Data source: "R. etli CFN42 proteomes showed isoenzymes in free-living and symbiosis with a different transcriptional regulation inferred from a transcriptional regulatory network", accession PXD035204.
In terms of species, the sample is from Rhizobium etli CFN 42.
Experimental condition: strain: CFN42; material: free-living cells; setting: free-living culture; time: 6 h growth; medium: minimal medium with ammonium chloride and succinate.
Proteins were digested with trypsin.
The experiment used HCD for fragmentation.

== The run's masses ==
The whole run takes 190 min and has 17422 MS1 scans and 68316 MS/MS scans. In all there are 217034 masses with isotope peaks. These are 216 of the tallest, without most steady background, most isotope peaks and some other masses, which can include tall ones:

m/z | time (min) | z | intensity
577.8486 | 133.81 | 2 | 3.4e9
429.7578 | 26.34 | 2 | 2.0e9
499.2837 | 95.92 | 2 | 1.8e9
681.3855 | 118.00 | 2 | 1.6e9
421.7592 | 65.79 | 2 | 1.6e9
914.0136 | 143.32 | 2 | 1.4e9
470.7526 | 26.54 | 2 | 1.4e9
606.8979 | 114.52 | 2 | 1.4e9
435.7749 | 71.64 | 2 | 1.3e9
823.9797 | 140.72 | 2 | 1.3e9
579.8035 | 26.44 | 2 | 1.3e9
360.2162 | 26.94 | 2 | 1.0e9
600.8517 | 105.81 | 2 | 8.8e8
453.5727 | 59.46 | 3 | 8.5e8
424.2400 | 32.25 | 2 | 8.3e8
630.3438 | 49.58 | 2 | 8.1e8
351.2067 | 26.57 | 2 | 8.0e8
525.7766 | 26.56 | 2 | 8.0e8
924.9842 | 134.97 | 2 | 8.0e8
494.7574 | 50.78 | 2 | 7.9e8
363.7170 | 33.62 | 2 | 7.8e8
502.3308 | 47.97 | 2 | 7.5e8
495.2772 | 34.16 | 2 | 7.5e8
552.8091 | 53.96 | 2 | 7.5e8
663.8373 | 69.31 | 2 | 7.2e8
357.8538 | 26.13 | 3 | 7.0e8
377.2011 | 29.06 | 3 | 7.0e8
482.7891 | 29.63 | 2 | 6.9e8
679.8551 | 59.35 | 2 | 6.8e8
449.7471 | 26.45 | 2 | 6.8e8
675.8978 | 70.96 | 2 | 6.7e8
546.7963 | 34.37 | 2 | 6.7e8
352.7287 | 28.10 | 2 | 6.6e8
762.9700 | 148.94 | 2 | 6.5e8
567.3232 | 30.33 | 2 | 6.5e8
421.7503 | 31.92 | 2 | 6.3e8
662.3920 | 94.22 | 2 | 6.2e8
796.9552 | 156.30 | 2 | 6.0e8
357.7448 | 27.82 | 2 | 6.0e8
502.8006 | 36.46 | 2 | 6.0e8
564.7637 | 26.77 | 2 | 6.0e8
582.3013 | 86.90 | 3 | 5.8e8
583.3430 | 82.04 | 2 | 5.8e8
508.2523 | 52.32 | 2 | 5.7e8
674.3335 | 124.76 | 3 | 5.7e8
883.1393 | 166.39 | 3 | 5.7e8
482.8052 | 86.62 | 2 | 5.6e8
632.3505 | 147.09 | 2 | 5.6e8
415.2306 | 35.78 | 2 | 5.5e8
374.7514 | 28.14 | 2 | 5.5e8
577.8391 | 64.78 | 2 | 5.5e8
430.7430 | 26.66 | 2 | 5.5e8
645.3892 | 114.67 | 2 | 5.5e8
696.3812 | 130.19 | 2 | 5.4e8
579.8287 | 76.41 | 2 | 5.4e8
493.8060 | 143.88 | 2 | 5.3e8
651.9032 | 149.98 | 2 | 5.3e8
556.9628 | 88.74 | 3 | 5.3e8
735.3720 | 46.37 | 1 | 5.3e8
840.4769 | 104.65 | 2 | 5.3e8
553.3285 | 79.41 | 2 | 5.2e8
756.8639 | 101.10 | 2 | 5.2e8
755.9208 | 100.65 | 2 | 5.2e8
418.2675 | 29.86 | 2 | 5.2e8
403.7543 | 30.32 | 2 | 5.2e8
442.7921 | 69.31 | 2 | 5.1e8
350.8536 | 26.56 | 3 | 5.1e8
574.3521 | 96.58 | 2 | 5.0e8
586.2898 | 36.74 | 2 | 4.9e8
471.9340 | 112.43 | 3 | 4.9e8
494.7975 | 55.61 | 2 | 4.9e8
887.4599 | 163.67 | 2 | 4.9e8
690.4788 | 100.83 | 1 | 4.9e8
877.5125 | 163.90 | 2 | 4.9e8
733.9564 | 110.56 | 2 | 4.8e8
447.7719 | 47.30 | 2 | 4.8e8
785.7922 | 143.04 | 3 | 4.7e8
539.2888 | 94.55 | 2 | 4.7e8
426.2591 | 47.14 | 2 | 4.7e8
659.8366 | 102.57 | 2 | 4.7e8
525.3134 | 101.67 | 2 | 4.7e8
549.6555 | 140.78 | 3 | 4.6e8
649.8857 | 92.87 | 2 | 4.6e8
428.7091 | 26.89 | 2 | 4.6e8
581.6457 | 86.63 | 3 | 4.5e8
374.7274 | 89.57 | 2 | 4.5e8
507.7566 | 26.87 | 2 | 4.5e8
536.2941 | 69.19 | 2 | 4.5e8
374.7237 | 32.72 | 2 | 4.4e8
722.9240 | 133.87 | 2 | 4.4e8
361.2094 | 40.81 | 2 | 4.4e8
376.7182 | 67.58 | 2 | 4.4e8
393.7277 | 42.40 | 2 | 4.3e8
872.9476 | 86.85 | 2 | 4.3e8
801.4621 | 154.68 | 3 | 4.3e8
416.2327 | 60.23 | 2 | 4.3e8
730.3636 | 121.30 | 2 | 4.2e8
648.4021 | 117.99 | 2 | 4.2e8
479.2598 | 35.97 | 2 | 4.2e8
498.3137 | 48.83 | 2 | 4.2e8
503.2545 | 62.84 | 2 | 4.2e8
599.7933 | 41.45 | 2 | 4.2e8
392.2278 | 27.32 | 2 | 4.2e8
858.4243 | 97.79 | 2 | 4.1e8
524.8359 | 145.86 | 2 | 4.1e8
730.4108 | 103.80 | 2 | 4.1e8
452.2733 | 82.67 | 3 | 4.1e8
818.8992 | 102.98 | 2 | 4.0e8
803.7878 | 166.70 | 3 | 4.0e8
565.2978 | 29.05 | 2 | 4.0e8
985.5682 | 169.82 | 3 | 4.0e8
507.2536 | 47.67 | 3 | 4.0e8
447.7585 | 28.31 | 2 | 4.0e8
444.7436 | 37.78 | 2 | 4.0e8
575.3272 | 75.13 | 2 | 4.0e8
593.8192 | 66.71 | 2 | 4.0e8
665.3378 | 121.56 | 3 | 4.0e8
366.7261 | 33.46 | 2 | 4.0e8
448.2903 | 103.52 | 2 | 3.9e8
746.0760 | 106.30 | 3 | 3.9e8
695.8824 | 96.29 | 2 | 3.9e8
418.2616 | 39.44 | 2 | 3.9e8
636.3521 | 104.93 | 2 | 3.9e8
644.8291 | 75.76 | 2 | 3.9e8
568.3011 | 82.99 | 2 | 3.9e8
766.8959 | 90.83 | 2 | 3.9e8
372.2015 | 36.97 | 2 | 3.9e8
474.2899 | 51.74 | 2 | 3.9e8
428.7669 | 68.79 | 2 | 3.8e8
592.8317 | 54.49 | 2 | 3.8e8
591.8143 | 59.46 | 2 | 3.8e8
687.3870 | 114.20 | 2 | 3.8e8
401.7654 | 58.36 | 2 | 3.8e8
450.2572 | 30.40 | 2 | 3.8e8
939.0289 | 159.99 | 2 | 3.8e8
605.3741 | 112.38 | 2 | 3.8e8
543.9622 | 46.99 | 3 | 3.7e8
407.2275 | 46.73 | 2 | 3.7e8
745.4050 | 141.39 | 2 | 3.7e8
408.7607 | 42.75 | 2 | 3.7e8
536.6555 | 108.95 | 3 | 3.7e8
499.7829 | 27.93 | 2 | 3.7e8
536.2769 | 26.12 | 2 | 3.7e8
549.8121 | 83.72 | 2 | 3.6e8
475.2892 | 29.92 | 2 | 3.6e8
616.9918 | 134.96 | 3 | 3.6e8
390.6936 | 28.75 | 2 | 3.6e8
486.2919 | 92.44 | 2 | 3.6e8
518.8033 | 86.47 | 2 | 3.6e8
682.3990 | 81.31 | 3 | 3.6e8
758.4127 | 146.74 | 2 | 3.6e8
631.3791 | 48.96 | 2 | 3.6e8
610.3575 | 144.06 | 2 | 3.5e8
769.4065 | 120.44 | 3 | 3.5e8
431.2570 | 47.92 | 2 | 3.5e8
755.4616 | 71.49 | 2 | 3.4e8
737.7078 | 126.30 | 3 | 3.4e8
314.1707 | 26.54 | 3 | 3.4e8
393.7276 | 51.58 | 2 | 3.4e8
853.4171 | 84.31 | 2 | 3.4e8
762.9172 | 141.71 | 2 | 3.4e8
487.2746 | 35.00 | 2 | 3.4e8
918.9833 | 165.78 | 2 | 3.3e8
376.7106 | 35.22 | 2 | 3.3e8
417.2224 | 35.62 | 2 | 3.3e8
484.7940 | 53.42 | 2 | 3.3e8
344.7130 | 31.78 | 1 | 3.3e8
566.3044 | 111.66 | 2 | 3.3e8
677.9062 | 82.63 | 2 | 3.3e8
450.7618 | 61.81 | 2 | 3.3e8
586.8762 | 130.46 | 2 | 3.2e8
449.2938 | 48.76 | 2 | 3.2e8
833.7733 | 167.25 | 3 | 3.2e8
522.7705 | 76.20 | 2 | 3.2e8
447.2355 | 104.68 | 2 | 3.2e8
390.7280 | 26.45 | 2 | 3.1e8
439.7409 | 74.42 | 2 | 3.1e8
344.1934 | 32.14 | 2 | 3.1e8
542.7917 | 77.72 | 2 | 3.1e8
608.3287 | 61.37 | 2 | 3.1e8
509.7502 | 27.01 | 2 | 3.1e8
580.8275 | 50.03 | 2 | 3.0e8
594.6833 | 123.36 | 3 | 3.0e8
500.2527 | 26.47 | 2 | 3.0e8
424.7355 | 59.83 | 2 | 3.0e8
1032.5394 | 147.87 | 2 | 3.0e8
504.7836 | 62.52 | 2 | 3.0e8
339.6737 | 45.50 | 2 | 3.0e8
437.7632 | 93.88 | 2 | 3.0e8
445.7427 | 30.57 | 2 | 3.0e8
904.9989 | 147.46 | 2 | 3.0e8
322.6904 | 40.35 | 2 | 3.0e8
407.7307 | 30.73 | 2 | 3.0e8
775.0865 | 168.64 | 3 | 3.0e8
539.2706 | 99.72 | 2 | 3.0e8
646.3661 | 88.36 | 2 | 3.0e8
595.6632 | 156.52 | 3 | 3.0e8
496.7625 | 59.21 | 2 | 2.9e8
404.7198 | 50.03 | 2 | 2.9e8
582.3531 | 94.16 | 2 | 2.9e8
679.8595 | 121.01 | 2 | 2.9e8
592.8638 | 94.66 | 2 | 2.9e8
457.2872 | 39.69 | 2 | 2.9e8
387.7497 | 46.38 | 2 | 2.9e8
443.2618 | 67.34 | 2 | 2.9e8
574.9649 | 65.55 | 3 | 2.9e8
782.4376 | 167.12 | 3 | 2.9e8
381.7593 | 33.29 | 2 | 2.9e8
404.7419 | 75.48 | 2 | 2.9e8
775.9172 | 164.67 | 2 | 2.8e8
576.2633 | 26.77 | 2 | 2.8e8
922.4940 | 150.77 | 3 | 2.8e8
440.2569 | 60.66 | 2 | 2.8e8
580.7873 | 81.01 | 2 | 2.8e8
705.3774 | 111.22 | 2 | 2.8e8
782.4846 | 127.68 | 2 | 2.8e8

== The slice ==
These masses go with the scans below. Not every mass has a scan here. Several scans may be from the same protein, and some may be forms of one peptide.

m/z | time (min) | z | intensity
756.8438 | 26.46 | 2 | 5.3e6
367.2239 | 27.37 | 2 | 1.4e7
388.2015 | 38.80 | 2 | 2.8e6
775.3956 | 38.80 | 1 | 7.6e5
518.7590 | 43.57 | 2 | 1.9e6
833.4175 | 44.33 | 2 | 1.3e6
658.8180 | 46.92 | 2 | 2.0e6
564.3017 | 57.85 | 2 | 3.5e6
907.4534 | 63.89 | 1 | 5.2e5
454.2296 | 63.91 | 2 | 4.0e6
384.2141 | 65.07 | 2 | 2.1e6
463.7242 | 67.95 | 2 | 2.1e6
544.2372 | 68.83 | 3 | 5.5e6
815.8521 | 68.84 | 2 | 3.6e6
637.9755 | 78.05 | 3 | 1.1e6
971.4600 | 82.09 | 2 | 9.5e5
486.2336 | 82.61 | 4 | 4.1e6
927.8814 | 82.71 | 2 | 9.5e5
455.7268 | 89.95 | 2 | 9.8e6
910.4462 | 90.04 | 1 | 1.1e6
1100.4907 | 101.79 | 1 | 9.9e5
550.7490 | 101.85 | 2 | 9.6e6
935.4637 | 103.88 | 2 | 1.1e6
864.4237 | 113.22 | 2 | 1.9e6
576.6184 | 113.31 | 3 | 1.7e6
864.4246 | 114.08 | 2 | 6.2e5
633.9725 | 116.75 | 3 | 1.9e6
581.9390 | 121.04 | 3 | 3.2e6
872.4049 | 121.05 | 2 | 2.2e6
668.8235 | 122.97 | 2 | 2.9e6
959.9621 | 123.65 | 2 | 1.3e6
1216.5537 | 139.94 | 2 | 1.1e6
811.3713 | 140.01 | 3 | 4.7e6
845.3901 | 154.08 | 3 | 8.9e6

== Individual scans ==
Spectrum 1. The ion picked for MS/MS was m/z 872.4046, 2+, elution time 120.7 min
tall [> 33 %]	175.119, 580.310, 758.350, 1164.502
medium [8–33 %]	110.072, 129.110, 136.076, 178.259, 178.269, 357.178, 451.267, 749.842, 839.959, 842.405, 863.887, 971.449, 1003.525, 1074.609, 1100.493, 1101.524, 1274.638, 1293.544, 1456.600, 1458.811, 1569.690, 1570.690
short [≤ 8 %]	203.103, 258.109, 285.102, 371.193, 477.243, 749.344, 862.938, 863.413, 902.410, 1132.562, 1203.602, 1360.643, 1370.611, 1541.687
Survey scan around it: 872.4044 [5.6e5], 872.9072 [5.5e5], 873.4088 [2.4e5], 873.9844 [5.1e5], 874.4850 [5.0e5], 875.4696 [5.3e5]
Proposed sequence: LDQMREEFDEYLR
Probability: 99%
Source protein: Hypothetical conserved protein (RHE_CH00018, Q2KE85)
Fragment matches: 175.119 [y1+], 451.267 [y3+], 580.310 [y4+], 842.405 [y6+], 971.449 [y7+], 1100.493 [y8+], 758.350 [y11++], 357.178 [b3+], 902.410 [b7+], 1164.502 [b9+], 1293.544 [b10+], 1456.600 [b11+], 1569.690 [b12+], 1370.611 [y10-NH3+], 749.344 [y11-H2O++], 749.842 [y11-NH3++], 1541.687 [a12+], 863.887 [parent-NH3++], 136.076 [immonium Y], 1570.690 [b12+ iso1]

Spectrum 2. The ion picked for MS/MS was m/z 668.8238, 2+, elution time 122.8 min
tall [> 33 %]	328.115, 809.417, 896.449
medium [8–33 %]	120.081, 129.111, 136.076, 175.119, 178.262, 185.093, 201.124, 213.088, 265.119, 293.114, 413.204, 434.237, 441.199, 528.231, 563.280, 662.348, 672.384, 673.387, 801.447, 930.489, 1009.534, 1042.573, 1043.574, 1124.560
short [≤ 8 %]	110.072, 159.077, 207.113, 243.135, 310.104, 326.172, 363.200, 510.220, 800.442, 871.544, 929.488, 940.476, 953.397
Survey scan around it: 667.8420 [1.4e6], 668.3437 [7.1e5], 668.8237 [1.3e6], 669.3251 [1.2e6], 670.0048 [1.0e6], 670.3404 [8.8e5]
Proposed sequence: DPDLSFVEATSR
Probability: 99%
Source protein: Probable UDP-glucose 6-dehydrogenase/GDP-mannose 6-dehydrogenase protein (RHE_PE00044, Q2K037)
Fragment matches: 175.119 [y1+], 363.200 [y3+], 434.237 [y4+], 563.280 [y5+], 662.348 [y6+], 809.417 [y7+], 896.449 [y8+], 1009.534 [y9+], 1124.560 [y10+], 213.088 [b2+], 328.115 [b3+], 441.199 [b4+], 528.231 [b5+], 310.104 [b3-H2O+], 510.220 [b5-H2O+], 185.093 [a2+], 413.204 [a4+], 201.124 [internal LS], 326.172 [internal PDL], 120.081 [immonium F]
Probably co-isolated: YELEQPTIWR, charge 2, m/z 667.84; its peaks: 293.114 [b2+], 672.384 [y5+], 800.442 [y6+], 929.488 [y7+], 1042.573 [y8+]

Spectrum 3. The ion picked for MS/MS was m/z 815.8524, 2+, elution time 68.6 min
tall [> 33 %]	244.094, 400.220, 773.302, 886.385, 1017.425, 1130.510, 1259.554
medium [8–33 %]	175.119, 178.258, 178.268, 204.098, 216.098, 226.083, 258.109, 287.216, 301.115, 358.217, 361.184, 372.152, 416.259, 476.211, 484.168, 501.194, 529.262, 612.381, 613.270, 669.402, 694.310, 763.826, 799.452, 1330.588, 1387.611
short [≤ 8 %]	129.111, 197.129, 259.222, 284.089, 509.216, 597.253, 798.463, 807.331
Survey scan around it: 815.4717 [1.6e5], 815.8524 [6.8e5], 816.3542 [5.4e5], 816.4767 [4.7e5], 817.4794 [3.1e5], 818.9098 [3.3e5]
Proposed sequence: NEGAEIMLC[Carbamidomethyl]HDADR
Probability: 99%
Source protein: Ornithine carbamoyltransferase (argF, Q2KCV0)
Fragment matches: 175.119 [y1+], 361.184 [y3+], 476.211 [y4+], 613.270 [y5+], 773.302 [y6+], 886.385 [y7+], 1017.425 [y8+], 509.216 [y8++], 1130.510 [y9+], 1259.554 [y10+], 1330.588 [y11+], 1387.611 [y12+], 694.310 [y12++], 244.094 [b2+], 301.115 [b3+], 372.152 [b4+], 501.194 [b5+], 226.083 [b2-H2O+], 284.089 [b3-NH3+], 484.168 [b5-NH3+], 597.253 [b6-NH3+], 216.098 [a2+], 258.109 [internal EGA], 358.217 [internal IML]

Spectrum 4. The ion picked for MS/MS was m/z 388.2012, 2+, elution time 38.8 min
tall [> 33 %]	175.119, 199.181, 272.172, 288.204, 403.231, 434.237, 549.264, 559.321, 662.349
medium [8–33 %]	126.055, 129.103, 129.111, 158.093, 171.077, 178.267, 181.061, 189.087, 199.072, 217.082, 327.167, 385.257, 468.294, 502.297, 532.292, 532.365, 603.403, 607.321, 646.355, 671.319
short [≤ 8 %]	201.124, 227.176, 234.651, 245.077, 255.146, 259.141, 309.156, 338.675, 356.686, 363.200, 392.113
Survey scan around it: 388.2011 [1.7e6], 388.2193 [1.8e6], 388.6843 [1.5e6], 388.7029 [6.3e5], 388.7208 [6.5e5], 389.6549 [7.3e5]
Proposed sequence: ESGVDLR
Probability: 99%
Source protein: Dihydrolipoamide acetyltransferase component of pyruvate dehydrogenase complex (bkdB, Q2K1B9)
Fragment matches: 175.119 [y1+], 288.204 [y2+], 403.231 [y3+], 502.297 [y4+], 559.321 [y5+], 646.355 [y6+], 217.082 [b2+], 158.093 [y1-NH3+], 199.072 [b2-H2O+], 189.087 [a2+]

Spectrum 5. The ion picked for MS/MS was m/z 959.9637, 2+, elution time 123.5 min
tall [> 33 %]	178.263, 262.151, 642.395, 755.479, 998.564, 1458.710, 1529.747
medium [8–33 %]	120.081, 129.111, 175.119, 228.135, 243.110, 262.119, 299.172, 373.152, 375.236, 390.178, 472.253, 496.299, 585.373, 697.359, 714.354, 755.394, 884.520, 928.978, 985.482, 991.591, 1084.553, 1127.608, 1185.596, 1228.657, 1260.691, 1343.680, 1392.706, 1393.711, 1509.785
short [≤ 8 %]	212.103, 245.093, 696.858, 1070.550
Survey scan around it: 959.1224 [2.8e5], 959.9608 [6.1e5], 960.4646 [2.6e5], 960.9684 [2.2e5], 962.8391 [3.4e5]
Proposed sequence: FNQADDTENEIGPLISR
Probability: 99%
Source protein: Probable betaine-aldehyde dehydrogenase protein (RHE_CH03664, Q2K417)
Fragment matches: 175.119 [y1+], 262.151 [y2+], 375.236 [y3+], 585.373 [y5+], 642.395 [y6+], 755.479 [y7+], 884.520 [y8+], 998.564 [y9+], 1127.608 [y10+], 1228.657 [y11+], 1343.680 [y12+], 1458.710 [y13+], 1529.747 [y14+], 262.119 [b2+], 390.178 [b3+], 245.093 [b2-NH3+], 373.152 [b3-NH3+], 243.110 [internal NQ], 120.081 [immonium F]

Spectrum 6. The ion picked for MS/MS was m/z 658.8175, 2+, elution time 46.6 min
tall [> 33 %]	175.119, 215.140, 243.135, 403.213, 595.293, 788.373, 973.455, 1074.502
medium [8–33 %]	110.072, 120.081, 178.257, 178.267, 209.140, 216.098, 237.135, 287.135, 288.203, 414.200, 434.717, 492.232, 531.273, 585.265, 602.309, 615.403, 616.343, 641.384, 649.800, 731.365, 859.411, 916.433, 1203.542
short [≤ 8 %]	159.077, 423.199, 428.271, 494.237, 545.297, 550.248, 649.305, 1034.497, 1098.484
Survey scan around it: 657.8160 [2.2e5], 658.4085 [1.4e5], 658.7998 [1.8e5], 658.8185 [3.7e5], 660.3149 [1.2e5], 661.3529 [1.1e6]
Proposed sequence: IETGGAGEAQPMR
Probability: 99%
Source protein: Dihydrolipoamide acetyltransferase component of pyruvate dehydrogenase complex (bkdB, Q2K1B9)
Fragment matches: 175.119 [y1+], 403.213 [y3+], 531.273 [y4+], 602.309 [y5+], 788.373 [y7+], 859.411 [y8+], 916.433 [y9+], 973.455 [y10+], 1074.502 [y11+], 1203.542 [y12+], 243.135 [b2+], 215.140 [a2+], 159.077 [internal TG], 216.098 [internal TGG], 287.135 [internal TGGA]

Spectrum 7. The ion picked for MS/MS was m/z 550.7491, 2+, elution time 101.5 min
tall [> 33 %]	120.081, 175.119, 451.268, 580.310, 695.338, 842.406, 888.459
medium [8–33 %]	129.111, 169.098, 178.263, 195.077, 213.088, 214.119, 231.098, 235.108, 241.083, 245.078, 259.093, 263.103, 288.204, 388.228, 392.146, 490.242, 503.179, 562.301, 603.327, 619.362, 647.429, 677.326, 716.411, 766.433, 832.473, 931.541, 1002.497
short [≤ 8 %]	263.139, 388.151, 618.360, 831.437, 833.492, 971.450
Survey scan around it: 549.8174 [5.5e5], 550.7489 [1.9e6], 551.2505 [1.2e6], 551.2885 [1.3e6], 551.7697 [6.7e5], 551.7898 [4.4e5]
Relative to scan 1, the neutral mass is about 643.31 Da lighter. The peaks in common include scan 1's y1+, y3+, y4+, y6+ and y7+. Moved by the same mass: that scan's b7+ to 259.093 (b2+ here).
Proposed sequence: EEFDEYLR
Probability: 99%
Source protein: Hypothetical conserved protein (RHE_CH00018, Q2KE85)
Fragment matches: 175.119 [y1+], 288.204 [y2+], 451.268 [y3+], 580.310 [y4+], 695.338 [y5+], 842.406 [y6+], 971.450 [y7+], 259.093 [b2+], 562.301 [y4-H2O+], 677.326 [y5-H2O+], 241.083 [b2-H2O+], 388.151 [b3-H2O+], 503.179 [b4-H2O+], 231.098 [a2+], 235.108 [internal FD-CO], 245.078 [internal DE], 263.103 [internal FD], 392.146 [internal EFD], 120.081 [immonium F]

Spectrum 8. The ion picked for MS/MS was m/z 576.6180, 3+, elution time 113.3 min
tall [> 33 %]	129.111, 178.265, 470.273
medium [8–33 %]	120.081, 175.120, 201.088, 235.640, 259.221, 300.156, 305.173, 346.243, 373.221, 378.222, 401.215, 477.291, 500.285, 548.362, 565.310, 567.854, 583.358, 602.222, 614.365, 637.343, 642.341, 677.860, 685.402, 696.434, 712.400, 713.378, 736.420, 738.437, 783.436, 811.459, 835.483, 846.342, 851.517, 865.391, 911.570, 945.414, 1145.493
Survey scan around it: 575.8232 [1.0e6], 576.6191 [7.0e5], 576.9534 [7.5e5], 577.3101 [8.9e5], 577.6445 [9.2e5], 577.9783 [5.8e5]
Proposed sequence: ADYHDPFVAEIPPTR
Probability: 99%
Source protein: Probable UDP-glucose 6-dehydrogenase/GDP-mannose 6-dehydrogenase protein (RHE_PE00044, Q2K037)
Fragment matches: 175.120 [y1+], 373.221 [y3+], 470.273 [y4+], 235.640 [y4++], 583.358 [y5+], 712.400 [y6+], 783.436 [y7+], 602.222 [b5+], 846.342 [b7+], 945.414 [b8+], 1145.493 [b10+], 300.156 [internal VAE], 120.081 [immonium F]

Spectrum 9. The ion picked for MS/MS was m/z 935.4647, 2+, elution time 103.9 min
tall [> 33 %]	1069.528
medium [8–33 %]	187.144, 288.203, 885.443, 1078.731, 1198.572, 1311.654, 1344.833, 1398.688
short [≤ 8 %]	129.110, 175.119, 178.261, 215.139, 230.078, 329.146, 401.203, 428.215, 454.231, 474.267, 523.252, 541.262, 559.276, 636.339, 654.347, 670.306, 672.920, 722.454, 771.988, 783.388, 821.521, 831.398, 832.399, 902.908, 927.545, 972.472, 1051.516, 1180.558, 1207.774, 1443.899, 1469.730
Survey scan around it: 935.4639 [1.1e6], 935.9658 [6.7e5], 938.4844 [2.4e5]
Proposed sequence: TIADASLEPSPGQEADIR
Probability: 99%
Source protein: Hypothetical conserved protein (RHE_CH01071, Q2KBA7)
Fragment matches: 175.119 [y1+], 288.203 [y2+], 474.267 [y4+], 885.443 [y8+], 972.472 [y9+], 1069.528 [y10+], 1198.572 [y11+], 1311.654 [y12+], 1398.688 [y13+], 1469.730 [y14+], 215.139 [b2+], 401.203 [b4+], 559.276 [b6+], 1051.516 [y10-H2O+], 1180.558 [y11-H2O+], 454.231 [b5-H2O+], 541.262 [b6-H2O+], 654.347 [b7-H2O+], 783.388 [b8-H2O+], 187.144 [a2+], 329.146 [internal QEA]

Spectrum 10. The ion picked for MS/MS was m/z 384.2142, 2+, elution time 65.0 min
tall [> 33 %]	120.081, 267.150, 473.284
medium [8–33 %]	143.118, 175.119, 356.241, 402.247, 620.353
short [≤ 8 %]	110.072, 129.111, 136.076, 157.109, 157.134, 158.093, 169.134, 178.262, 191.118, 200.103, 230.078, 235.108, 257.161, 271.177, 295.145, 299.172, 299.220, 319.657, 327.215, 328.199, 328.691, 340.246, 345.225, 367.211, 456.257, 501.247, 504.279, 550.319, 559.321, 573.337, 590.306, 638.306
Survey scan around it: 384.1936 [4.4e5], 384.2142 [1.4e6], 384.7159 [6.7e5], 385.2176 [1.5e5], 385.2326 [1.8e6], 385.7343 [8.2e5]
Proposed sequence: FFAGAVR
Probability: 99%
Source protein: Probable betaine-aldehyde dehydrogenase protein (RHE_CH03664, Q2K417)
Fragment matches: 175.119 [y1+], 345.225 [y3+], 402.247 [y4+], 473.284 [y5+], 620.353 [y6+], 295.145 [b2+], 157.109 [y1-H2O+], 158.093 [y1-NH3+], 257.161 [y2-NH3+], 327.215 [y3-H2O+], 328.199 [y3-NH3+], 456.257 [y5-NH3+], 267.150 [a2+], 200.103 [internal AGA], 299.172 [internal AGAV], 120.081 [immonium F]

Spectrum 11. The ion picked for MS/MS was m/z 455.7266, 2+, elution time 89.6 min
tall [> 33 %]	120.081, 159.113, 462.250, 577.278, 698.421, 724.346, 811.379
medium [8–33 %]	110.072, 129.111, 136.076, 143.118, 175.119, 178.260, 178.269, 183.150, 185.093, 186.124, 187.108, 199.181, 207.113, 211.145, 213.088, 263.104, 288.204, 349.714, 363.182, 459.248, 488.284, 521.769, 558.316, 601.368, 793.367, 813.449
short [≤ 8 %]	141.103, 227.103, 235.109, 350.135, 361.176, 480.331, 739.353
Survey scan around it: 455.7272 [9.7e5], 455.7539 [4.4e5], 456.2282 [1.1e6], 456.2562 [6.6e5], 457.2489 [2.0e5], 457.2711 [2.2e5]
Proposed sequence: VSFDVGMR
Probability: 99%
Source protein: Ornithine carbamoyltransferase (argF, Q2KCV0)
Fragment matches: 175.119 [y1+], 363.182 [y3+], 462.250 [y4+], 577.278 [y5+], 724.346 [y6+], 811.379 [y7+], 187.108 [b2+], 793.367 [y7-H2O+], 159.113 [a2+], 207.113 [internal SF-CO], 235.109 [internal SF], 263.104 [internal FD], 350.135 [internal SFD], 120.081 [immonium F]

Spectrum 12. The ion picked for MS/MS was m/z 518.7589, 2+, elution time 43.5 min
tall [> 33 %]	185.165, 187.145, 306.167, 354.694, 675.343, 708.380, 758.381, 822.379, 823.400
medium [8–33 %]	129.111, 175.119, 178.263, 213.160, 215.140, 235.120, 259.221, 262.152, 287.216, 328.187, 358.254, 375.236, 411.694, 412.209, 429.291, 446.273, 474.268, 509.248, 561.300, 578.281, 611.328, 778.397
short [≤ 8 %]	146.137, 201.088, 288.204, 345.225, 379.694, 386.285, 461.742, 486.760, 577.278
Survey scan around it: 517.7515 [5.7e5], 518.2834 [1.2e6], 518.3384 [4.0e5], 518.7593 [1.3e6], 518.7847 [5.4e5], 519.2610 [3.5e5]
Proposed sequence: TIM[Oxidation]NDALSR
Probability: 99%
Source protein: Ornithine carbamoyltransferase (argF, Q2KCV0)
Fragment matches: 175.119 [y1+], 262.152 [y2+], 375.236 [y3+], 446.273 [y4+], 561.300 [y5+], 675.343 [y6+], 822.379 [y7+], 411.694 [y7++], 215.140 [b2+], 758.381 [y7-CH4SO+], 379.694 [y7-CH4SO++], 187.145 [a2+], 486.760 [parent-CH4SO++]
Probably co-isolated: LVDPHEVAR, charge 2, m/z 518.28; its peaks: 213.160 [b2+], 328.187 [b3+], 345.225 [y3+], 474.268 [y4+], 611.328 [y5+], 708.380 [y6+]

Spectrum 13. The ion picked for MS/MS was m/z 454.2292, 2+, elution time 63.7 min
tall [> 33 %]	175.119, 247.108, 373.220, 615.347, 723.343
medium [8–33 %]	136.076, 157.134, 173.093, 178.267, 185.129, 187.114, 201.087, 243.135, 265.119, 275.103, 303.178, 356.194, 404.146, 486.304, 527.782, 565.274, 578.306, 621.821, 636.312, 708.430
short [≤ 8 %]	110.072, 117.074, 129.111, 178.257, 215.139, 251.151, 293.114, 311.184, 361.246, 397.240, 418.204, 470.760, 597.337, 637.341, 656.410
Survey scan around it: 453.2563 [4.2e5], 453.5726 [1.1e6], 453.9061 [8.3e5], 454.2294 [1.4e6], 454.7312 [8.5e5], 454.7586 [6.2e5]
Proposed sequence: EYELPTR
Probability: 99%
Source protein: Probable UDP-glucose 6-dehydrogenase/GDP-mannose 6-dehydrogenase protein (RHE_PE00044, Q2K037)
Fragment matches: 175.119 [y1+], 373.220 [y3+], 486.304 [y4+], 615.347 [y5+], 293.114 [b2+], 356.194 [y3-NH3+], 597.337 [y5-H2O+], 275.103 [b2-H2O+], 404.146 [b3-H2O+], 265.119 [a2+], 215.139 [internal EL-CO], 243.135 [internal EL], 136.076 [immonium Y]

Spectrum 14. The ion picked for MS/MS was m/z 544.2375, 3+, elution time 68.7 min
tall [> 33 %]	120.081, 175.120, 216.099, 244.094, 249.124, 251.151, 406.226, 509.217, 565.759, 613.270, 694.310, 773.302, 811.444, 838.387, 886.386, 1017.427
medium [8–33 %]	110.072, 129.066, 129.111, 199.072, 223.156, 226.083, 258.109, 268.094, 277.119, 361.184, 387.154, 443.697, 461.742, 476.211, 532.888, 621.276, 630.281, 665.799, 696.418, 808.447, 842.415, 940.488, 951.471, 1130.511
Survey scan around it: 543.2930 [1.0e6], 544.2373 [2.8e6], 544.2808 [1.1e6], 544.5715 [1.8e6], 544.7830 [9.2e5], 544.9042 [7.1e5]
Same neutral mass as scan 3, at another charge and at about the same time. Recurring here: scan 3's y4+, y5+, y6+, y7+, y8+, y8++, y9+ and y12++.
Proposed sequence: NEGAEIMLC[Carbamidomethyl]HDADR
Probability: 99%
Source protein: Ornithine carbamoyltransferase (argF, Q2KCV0)
Fragment matches: 175.120 [y1+], 361.184 [y3+], 476.211 [y4+], 613.270 [y5+], 773.302 [y6+], 387.154 [y6++], 886.386 [y7+], 443.697 [y7++], 1017.427 [y8+], 509.217 [y8++], 1130.511 [y9+], 565.759 [y9++], 630.281 [y10++], 665.799 [y11++], 694.310 [y12++], 244.094 [b2+], 621.276 [y10-H2O++], 226.083 [b2-H2O+], 216.099 [a2+], 129.066 [internal GA], 258.109 [internal EGA], 110.072 [immonium H]

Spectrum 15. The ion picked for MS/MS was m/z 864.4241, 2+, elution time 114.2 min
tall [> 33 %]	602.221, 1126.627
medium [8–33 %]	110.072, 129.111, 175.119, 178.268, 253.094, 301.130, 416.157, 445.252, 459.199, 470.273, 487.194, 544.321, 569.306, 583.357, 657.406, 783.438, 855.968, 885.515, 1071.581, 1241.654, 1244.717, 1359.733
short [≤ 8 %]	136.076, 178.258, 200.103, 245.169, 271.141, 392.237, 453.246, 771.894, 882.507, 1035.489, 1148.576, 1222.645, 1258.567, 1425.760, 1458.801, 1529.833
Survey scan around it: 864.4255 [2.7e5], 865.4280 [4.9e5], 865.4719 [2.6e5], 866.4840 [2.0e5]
The same neutral mass as scan 8, at another charge. Recurring here: scan 8's b5+, y1+, y4+, y5+ and y7+.
Proposed sequence: ADYHDPFVAEIPPTR
Probability: 99%
Source protein: Probable UDP-glucose 6-dehydrogenase/GDP-mannose 6-dehydrogenase protein (RHE_PE00044, Q2K037)
Fragment matches: 175.119 [y1+], 470.273 [y4+], 583.357 [y5+], 783.438 [y7+], 882.507 [y8+], 1126.627 [y10+], 1241.654 [y11+], 487.194 [b4+], 602.221 [b5+], 1258.567 [b11+], 453.246 [y4-NH3+], 459.199 [a4+], 253.094 [internal HD], 301.130 [internal YH], 416.157 [internal DYH], 110.072 [immonium H], 136.076 [immonium Y]

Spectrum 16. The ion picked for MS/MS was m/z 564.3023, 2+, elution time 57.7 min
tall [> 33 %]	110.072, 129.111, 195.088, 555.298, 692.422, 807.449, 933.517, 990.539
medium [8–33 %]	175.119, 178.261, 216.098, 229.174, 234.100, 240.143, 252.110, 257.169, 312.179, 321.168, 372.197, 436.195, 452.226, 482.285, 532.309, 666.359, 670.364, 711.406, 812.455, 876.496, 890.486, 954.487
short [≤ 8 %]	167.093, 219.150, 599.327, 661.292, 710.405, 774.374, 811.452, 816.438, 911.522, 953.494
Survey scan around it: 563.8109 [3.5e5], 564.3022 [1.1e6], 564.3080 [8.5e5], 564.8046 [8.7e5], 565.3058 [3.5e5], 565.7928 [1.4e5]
Proposed sequence: HGGPITIGYGR
Probability: 99%
Source protein: Hypothetical conserved protein (RHE_CH01071, Q2KBA7)
Fragment matches: 175.119 [y1+], 452.226 [y4+], 666.359 [y6+], 876.496 [y8+], 933.517 [y9+], 990.539 [y10+], 195.088 [b2+], 252.110 [b3+], 953.494 [b10+], 234.100 [b3-H2O+], 167.093 [a2+], 555.298 [parent-H2O++], 110.072 [immonium H]

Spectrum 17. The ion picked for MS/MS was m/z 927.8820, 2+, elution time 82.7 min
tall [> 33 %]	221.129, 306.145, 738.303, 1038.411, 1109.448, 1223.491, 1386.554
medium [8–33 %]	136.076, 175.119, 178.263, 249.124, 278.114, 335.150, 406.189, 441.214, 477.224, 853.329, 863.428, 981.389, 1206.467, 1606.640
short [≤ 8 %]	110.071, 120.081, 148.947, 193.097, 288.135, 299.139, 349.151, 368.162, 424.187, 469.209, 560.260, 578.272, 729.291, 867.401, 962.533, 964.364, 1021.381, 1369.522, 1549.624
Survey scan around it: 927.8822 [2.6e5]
Proposed sequence: TFGYYNAGQDC[Carbamidomethyl]TAAC[Carbamidomethyl]R
Probability: 99%
Source protein: Probable betaine-aldehyde dehydrogenase protein (RHE_CH03664, Q2K417)
Fragment matches: 175.119 [y1+], 335.150 [y2+], 406.189 [y3+], 477.224 [y4+], 578.272 [y5+], 738.303 [y6+], 853.329 [y7+], 981.389 [y8+], 1038.411 [y9+], 1109.448 [y10+], 1223.491 [y11+], 1386.554 [y12+], 1549.624 [y13+], 1606.640 [y14+], 249.124 [b2+], 306.145 [b3+], 469.209 [b4+], 560.260 [y5-H2O+], 964.364 [y8-NH3+], 1021.381 [y9-NH3+], 1206.467 [y11-NH3+], 1369.522 [y12-NH3+], 288.135 [b3-H2O+], 729.291 [b6-NH3+], 221.129 [a2+], 441.214 [a4+], 278.114 [internal YN], 349.151 [internal YNA], 368.162 [internal FGY], 120.081 [immonium F], 136.076 [immonium Y]

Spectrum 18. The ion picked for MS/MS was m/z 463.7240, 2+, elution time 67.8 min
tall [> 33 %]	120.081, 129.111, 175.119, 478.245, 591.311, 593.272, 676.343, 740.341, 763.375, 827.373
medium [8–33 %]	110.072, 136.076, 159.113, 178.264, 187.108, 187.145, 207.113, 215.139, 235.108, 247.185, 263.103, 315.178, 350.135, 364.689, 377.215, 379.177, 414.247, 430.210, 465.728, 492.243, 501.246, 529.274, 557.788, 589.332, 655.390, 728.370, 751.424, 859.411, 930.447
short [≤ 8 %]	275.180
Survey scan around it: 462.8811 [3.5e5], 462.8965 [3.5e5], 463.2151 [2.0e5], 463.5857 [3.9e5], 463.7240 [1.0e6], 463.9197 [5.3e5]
Compared with scan 11, the neutral mass is about 15.99 Da heavier. Recurring here: scan 11's b2+ and y1+. Moved by the same mass: scan 11's y3+ to 379.177, y4+ to 478.245, y5+ to 593.272, y6+ to 740.341, y7+ to 827.373.
Proposed sequence: VSFDVGM[Oxidation]R
Probability: 99%
Source protein: Ornithine carbamoyltransferase (argF, Q2KCV0)
Fragment matches: 175.119 [y1+], 379.177 [y3+], 478.245 [y4+], 593.272 [y5+], 740.341 [y6+], 827.373 [y7+], 187.108 [b2+], 315.178 [y3-CH4SO+], 414.247 [y4-CH4SO+], 529.274 [y5-CH4SO+], 676.343 [y6-CH4SO+], 763.375 [y7-CH4SO+], 159.113 [a2+], 350.135 [internal SFD], 120.081 [immonium F]

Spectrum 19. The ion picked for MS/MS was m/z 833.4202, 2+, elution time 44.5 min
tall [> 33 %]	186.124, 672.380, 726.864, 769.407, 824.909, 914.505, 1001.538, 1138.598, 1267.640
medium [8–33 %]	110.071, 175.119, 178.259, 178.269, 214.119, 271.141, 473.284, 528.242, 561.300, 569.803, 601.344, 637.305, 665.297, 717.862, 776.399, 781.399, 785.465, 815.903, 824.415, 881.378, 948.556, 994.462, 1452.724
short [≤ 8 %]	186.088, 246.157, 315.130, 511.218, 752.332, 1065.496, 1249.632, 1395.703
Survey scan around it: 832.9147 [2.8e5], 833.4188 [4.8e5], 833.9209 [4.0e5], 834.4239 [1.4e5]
Proposed sequence: NVGQEHSEIAQGAVAR
Probability: 99%
Source protein: Probable transcriptional regulator protein, GntR family (RHE_CH02297, Q2K7V9)
Fragment matches: 175.119 [y1+], 246.157 [y2+], 473.284 [y5+], 601.344 [y6+], 672.380 [y7+], 785.465 [y8+], 914.505 [y9+], 1001.538 [y10+], 1138.598 [y11+], 569.803 [y11++], 1267.640 [y12+], 1395.703 [y13+], 1452.724 [y14+], 726.864 [y14++], 776.399 [y15++], 214.119 [b2+], 271.141 [b3+], 528.242 [b5+], 665.297 [b6+], 752.332 [b7+], 881.378 [b8+], 994.462 [b9+], 1065.496 [b10+], 1249.632 [y12-H2O+], 717.862 [y14-H2O++], 511.218 [b5-NH3+], 186.124 [a2+], 637.305 [a6+], 824.415 [parent-H2O++], 824.909 [parent-NH3++], 186.088 [internal GQ], 315.130 [internal GQE], 110.071 [immonium H]

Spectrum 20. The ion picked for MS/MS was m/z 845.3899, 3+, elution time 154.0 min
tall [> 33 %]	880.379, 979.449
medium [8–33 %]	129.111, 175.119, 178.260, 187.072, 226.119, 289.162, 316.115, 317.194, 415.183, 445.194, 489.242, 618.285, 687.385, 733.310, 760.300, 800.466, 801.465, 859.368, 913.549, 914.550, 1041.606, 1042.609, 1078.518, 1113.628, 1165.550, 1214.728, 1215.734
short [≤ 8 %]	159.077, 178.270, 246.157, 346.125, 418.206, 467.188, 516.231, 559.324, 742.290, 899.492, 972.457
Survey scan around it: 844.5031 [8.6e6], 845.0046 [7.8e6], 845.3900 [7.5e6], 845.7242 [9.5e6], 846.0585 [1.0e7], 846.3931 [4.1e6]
Proposed sequence: GEEVTDEVIDGPQSVVFDEAENR
Probability: 99%
Source protein: Ornithine carbamoyltransferase (argF, Q2KCV0)
Fragment matches: 175.119 [y1+], 289.162 [y2+], 418.206 [y3+], 489.242 [y4+], 618.285 [y5+], 733.310 [y6+], 880.379 [y7+], 979.449 [y8+], 1078.518 [y9+], 1165.550 [y10+], 187.072 [b2+], 316.115 [b3+], 415.183 [b4+], 516.231 [b5+], 760.300 [b7+], 859.368 [b8+], 972.457 [b9+], 742.290 [b7-H2O+], 159.077 [a2+], 226.119 [internal PQ], 346.125 [internal TDE], 445.194 [internal EVTD]

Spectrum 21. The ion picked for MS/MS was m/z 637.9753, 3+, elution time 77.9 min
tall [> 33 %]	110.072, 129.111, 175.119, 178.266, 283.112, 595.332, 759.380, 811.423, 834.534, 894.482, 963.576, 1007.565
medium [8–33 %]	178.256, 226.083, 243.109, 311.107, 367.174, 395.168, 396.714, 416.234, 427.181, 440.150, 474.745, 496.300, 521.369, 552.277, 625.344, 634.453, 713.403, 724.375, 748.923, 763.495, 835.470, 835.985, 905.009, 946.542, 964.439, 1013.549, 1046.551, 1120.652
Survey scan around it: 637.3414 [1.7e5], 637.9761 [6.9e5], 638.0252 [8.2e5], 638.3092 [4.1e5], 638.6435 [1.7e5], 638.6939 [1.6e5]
Proposed sequence: DAAHPETLEHWEALHR
Probability: 90%
Source protein: Probable transcriptional regulator protein, GntR family (RHE_CH02297, Q2K7V9)
Fragment matches: 175.119 [y1+], 496.300 [y4+], 625.344 [y5+], 811.423 [y6+], 474.745 [y7++], 759.380 [y12++], 552.277 [y13+++], 395.168 [b4+], 964.439 [b9+], 367.174 [a4+], 110.072 [immonium H]

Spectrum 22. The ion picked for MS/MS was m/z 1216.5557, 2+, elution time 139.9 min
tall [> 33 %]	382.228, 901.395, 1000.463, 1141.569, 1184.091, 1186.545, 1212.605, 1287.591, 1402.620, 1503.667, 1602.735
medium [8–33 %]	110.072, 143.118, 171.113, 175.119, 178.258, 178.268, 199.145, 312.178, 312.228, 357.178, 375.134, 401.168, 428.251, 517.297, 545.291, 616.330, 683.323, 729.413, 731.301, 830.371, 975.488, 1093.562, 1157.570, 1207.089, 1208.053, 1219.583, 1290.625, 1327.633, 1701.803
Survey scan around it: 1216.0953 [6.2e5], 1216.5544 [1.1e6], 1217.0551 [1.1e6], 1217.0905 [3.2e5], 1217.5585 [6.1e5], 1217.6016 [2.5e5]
Proposed sequence: AVEGVDC[Carbamidomethyl]VVTDTWVSMNQEHR
Probability: 99%
Source protein: Ornithine carbamoyltransferase (argF, Q2KCV0)
Fragment matches: 175.119 [y1+], 312.178 [y2+], 683.323 [y5+], 901.395 [y7+], 1000.463 [y8+], 1186.545 [y9+], 1287.591 [y10+], 1402.620 [y11+], 1503.667 [y12+], 1602.735 [y13+], 1701.803 [y14+], 171.113 [b2+], 357.178 [b4+], 731.301 [b7+], 830.371 [b8+], 143.118 [a2+], 199.145 [internal VV], 375.134 [internal VDC[Carbamidomethyl]], 401.168 [internal EGVD], 110.072 [immonium H]

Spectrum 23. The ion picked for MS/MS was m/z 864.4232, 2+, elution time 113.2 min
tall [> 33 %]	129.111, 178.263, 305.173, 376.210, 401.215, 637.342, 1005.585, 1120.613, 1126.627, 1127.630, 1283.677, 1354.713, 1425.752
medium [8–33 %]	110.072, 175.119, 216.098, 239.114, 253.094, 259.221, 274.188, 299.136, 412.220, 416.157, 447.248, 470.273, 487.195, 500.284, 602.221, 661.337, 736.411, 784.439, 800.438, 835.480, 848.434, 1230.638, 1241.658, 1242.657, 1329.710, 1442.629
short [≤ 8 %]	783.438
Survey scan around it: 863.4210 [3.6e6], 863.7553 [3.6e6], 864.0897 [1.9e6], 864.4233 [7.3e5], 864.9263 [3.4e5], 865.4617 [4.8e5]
The same neutral mass as scan 8, in a different charge state and at about the same time. The peaks in common include that scan's b5+, y1+, y4+ and y7+.
Proposed sequence: ADYHDPFVAEIPPTR
Probability: 90%
Source protein: Probable UDP-glucose 6-dehydrogenase/GDP-mannose 6-dehydrogenase protein (RHE_PE00044, Q2K037)
Fragment matches: 175.119 [y1+], 470.273 [y4+], 783.438 [y7+], 1126.627 [y10+], 1241.658 [y11+], 487.195 [b4+], 602.221 [b5+], 110.072 [immonium H]

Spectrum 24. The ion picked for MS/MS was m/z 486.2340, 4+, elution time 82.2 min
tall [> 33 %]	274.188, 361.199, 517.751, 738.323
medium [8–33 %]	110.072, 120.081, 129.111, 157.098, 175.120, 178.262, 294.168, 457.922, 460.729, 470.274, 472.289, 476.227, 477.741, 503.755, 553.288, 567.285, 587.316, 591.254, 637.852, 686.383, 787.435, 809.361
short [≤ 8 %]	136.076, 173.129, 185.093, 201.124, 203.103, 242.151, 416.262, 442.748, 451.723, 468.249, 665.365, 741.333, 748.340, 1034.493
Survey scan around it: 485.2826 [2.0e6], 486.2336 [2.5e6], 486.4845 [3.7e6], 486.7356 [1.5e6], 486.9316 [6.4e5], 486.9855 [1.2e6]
Proposed sequence: HRPHFSTGNVAFDDWR
Probability: 99%
Source protein: Hypothetical conserved protein (RHE_CH00018, Q2KE85)
Fragment matches: 175.120 [y1+], 361.199 [y2+], 476.227 [y3+], 591.254 [y4+], 738.323 [y5+], 809.361 [y6+], 294.168 [b2+], 460.729 [b8++], 1034.493 [b9+], 517.751 [b9++], 567.285 [b10++], 451.723 [b8-H2O++], 110.072 [immonium H], 120.081 [immonium F]

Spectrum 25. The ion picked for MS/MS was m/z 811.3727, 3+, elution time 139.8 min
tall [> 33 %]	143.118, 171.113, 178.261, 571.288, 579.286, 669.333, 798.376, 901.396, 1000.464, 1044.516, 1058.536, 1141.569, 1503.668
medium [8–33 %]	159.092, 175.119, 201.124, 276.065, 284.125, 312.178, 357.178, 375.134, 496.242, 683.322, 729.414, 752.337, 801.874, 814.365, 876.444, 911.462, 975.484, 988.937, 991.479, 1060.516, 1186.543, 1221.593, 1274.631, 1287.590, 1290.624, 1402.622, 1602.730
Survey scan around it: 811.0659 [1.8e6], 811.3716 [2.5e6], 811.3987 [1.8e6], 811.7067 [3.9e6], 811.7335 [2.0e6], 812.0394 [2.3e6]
Same neutral mass as scan 22, in a different charge state and at about the same time. Recurring here: scan 22's y5+, y7+, y8+, y9+, y10+, y11+, y12+ and y13+.
Proposed sequence: AVEGVDC[Carbamidomethyl]VVTDTWVSMNQEHR
Probability: 99%
Source protein: Ornithine carbamoyltransferase (argF, Q2KCV0)
Fragment matches: 175.119 [y1+], 312.178 [y2+], 683.322 [y5+], 814.365 [y6+], 901.396 [y7+], 1000.464 [y8+], 1186.543 [y9+], 1287.590 [y10+], 1402.622 [y11+], 1503.668 [y12+], 752.337 [y12++], 1602.730 [y13+], 801.874 [y13++], 988.937 [y16++], 171.113 [b2+], 357.178 [b4+], 143.118 [a2+], 201.124 [internal VT], 276.065 [internal DC[Carbamidomethyl]], 375.134 [internal VDC[Carbamidomethyl]], 159.092 [immonium W]

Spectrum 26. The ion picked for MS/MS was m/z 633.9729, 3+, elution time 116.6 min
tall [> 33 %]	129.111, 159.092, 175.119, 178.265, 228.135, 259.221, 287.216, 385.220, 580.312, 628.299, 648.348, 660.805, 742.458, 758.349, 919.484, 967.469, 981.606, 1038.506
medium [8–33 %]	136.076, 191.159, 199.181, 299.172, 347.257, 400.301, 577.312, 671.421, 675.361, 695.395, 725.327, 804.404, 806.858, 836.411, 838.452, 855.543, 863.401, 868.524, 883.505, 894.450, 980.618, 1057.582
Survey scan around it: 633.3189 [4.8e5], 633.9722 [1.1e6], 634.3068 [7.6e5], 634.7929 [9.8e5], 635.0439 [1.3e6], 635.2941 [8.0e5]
Compared with scan 1, this peptide measures about 156.10 Da heavier. The peaks in common include that scan's y1+, y4+ and y11++.
Proposed sequence: RLDQMREEFDEYLR
Probability: 90%
Source protein: Hypothetical conserved protein (RHE_CH00018, Q2KE85)
Fragment matches: 175.119 [y1+], 580.312 [y4+], 758.349 [y11++], 385.220 [b3+], 660.805 [b10++], 725.327 [b11++], 806.858 [b12++], 863.401 [b13++], 628.299 [parent-NH3+++], 136.076 [immonium Y]

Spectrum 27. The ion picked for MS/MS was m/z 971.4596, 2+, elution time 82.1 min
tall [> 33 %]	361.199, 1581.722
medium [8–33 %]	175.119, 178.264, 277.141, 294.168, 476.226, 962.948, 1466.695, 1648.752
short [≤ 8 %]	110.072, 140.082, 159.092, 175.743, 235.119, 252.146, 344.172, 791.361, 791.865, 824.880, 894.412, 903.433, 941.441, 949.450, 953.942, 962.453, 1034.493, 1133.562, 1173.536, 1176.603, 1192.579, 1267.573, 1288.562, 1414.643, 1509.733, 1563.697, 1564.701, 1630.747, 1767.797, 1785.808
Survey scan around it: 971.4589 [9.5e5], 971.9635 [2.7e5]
Same neutral mass as scan 24, at another charge and at about the same time. Shared peaks include scan 24's b2+, b9+, y1+, y2+ and y3+.
Proposed sequence: HRPHFSTGNVAFDDWR
Probability: 99%
Source protein: Hypothetical conserved protein (RHE_CH00018, Q2KE85)
Fragment matches: 175.119 [y1+], 361.199 [y2+], 476.226 [y3+], 1267.573 [y11+], 1414.643 [y12+], 1648.752 [y14+], 824.880 [y14++], 294.168 [b2+], 1034.493 [b9+], 1133.562 [b10+], 1466.695 [b13+], 1581.722 [b14+], 791.361 [b14++], 1767.797 [b15+], 344.172 [y2-NH3+], 1630.747 [y14-H2O+], 894.412 [y15-NH3++], 277.141 [b2-NH3+], 1564.701 [b14-NH3+], 962.453 [parent-H2O++], 962.948 [parent-NH3++], 235.119 [internal PH], 110.072 [immonium H], 159.092 [immonium W]

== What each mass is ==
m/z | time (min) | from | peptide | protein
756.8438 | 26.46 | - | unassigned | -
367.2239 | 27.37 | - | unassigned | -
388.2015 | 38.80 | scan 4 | ESGVDLR | bkdB
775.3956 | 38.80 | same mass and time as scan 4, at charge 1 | ESGVDLR | bkdB
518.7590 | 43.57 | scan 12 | TIM[Oxidation]NDALSR | argF
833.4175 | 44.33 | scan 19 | NVGQEHSEIAQGAVAR | Probable transcriptional regulator protein, GntR family (Q2K7V9)
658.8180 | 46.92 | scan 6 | IETGGAGEAQPMR | bkdB
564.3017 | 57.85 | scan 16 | HGGPITIGYGR | Hypothetical conserved protein (Q2KBA7)
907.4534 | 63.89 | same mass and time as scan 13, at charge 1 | EYELPTR | Probable UDP-glucose 6-dehydrogenase/GDP-mannose 6-dehydrogenase protein (Q2K037)
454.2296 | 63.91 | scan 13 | EYELPTR | Probable UDP-glucose 6-dehydrogenase/GDP-mannose 6-dehydrogenase protein (Q2K037)
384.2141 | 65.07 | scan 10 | FFAGAVR | Probable betaine-aldehyde dehydrogenase protein (Q2K417)
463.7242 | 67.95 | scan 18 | VSFDVGM[Oxidation]R | argF
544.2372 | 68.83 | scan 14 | NEGAEIMLC[Carbamidomethyl]HDADR | argF
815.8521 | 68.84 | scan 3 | NEGAEIMLC[Carbamidomethyl]HDADR | argF
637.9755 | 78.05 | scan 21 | DAAHPETLEHWEALHR | Probable transcriptional regulator protein, GntR family (Q2K7V9)
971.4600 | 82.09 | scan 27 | HRPHFSTGNVAFDDWR | Hypothetical conserved protein (Q2KE85)
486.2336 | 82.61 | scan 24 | HRPHFSTGNVAFDDWR | Hypothetical conserved protein (Q2KE85)
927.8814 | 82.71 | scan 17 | TFGYYNAGQDC[Carbamidomethyl]TAAC[Carbamidomethyl]R | Probable betaine-aldehyde dehydrogenase protein (Q2K417)
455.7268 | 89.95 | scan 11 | VSFDVGMR | argF
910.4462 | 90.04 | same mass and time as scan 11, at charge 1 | VSFDVGMR | argF
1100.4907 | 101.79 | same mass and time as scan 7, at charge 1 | EEFDEYLR | Hypothetical conserved protein (Q2KE85)
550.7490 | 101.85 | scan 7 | EEFDEYLR | Hypothetical conserved protein (Q2KE85)
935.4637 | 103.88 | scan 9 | TIADASLEPSPGQEADIR | Hypothetical conserved protein (Q2KBA7)
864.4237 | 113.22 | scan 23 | ADYHDPFVAEIPPTR | Probable UDP-glucose 6-dehydrogenase/GDP-mannose 6-dehydrogenase protein (Q2K037)
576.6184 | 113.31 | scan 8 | ADYHDPFVAEIPPTR | Probable UDP-glucose 6-dehydrogenase/GDP-mannose 6-dehydrogenase protein (Q2K037)
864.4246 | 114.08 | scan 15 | ADYHDPFVAEIPPTR | Probable UDP-glucose 6-dehydrogenase/GDP-mannose 6-dehydrogenase protein (Q2K037)
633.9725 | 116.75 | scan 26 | RLDQMREEFDEYLR | Hypothetical conserved protein (Q2KE85)
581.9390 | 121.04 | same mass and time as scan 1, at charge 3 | LDQMREEFDEYLR | Hypothetical conserved protein (Q2KE85)
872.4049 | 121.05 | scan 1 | LDQMREEFDEYLR | Hypothetical conserved protein (Q2KE85)
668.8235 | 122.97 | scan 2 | DPDLSFVEATSR | Probable UDP-glucose 6-dehydrogenase/GDP-mannose 6-dehydrogenase protein (Q2K037)
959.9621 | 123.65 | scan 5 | FNQADDTENEIGPLISR | Probable betaine-aldehyde dehydrogenase protein (Q2K417)
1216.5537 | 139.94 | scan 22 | AVEGVDC[Carbamidomethyl]VVTDTWVSMNQEHR | argF
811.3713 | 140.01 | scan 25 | AVEGVDC[Carbamidomethyl]VVTDTWVSMNQEHR | argF
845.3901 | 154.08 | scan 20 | GEEVTDEVIDGPQSVVFDEAENR | argF

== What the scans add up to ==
- Scans 1, 7, 24, 26 and 27: 4 peptides of Hypothetical conserved protein (RHE_CH00018, Q2KE85). These scans cover residues 95-110 and 123-136 of its 171 residues.
- Scans 2, 8, 13, 15 and 23: 3 peptides of Probable UDP-glucose 6-dehydrogenase/GDP-mannose 6-dehydrogenase protein (RHE_PE00044, Q2K037). These scans cover residues 238-249, 420-426 and 496-510 of its 575 residues.
- Scans 3, 11, 12, 14, 18, 20, 22 and 25: 5 peptides of Ornithine carbamoyltransferase (argF, Q2KCV0). These scans cover residues 19-27, 58-65, 198-232 and 267-289 of its 304 residues.
- Scans 4 and 6: 2 peptides of Dihydrolipoamide acetyltransferase component of pyruvate dehydrogenase complex (bkdB, Q2K1B9). These scans cover residues 77-89 and 138-144 of its 413 residues.
- Scans 5, 10 and 17: 3 peptides of Probable betaine-aldehyde dehydrogenase protein (RHE_CH03664, Q2K417). These scans cover residues 110-116, 270-285 and 309-325 of its 475 residues.
- Scans 9 and 16: 2 peptides of Hypothetical conserved protein (RHE_CH01071, Q2KBA7). These scans cover residues 5-22 and 31-41 of its 114 residues.
- Scans 19 and 21: 2 peptides of Probable transcriptional regulator protein, GntR family (RHE_CH02297, Q2K7V9). These scans cover residues 142-157 and 199-214 of its 244 residues.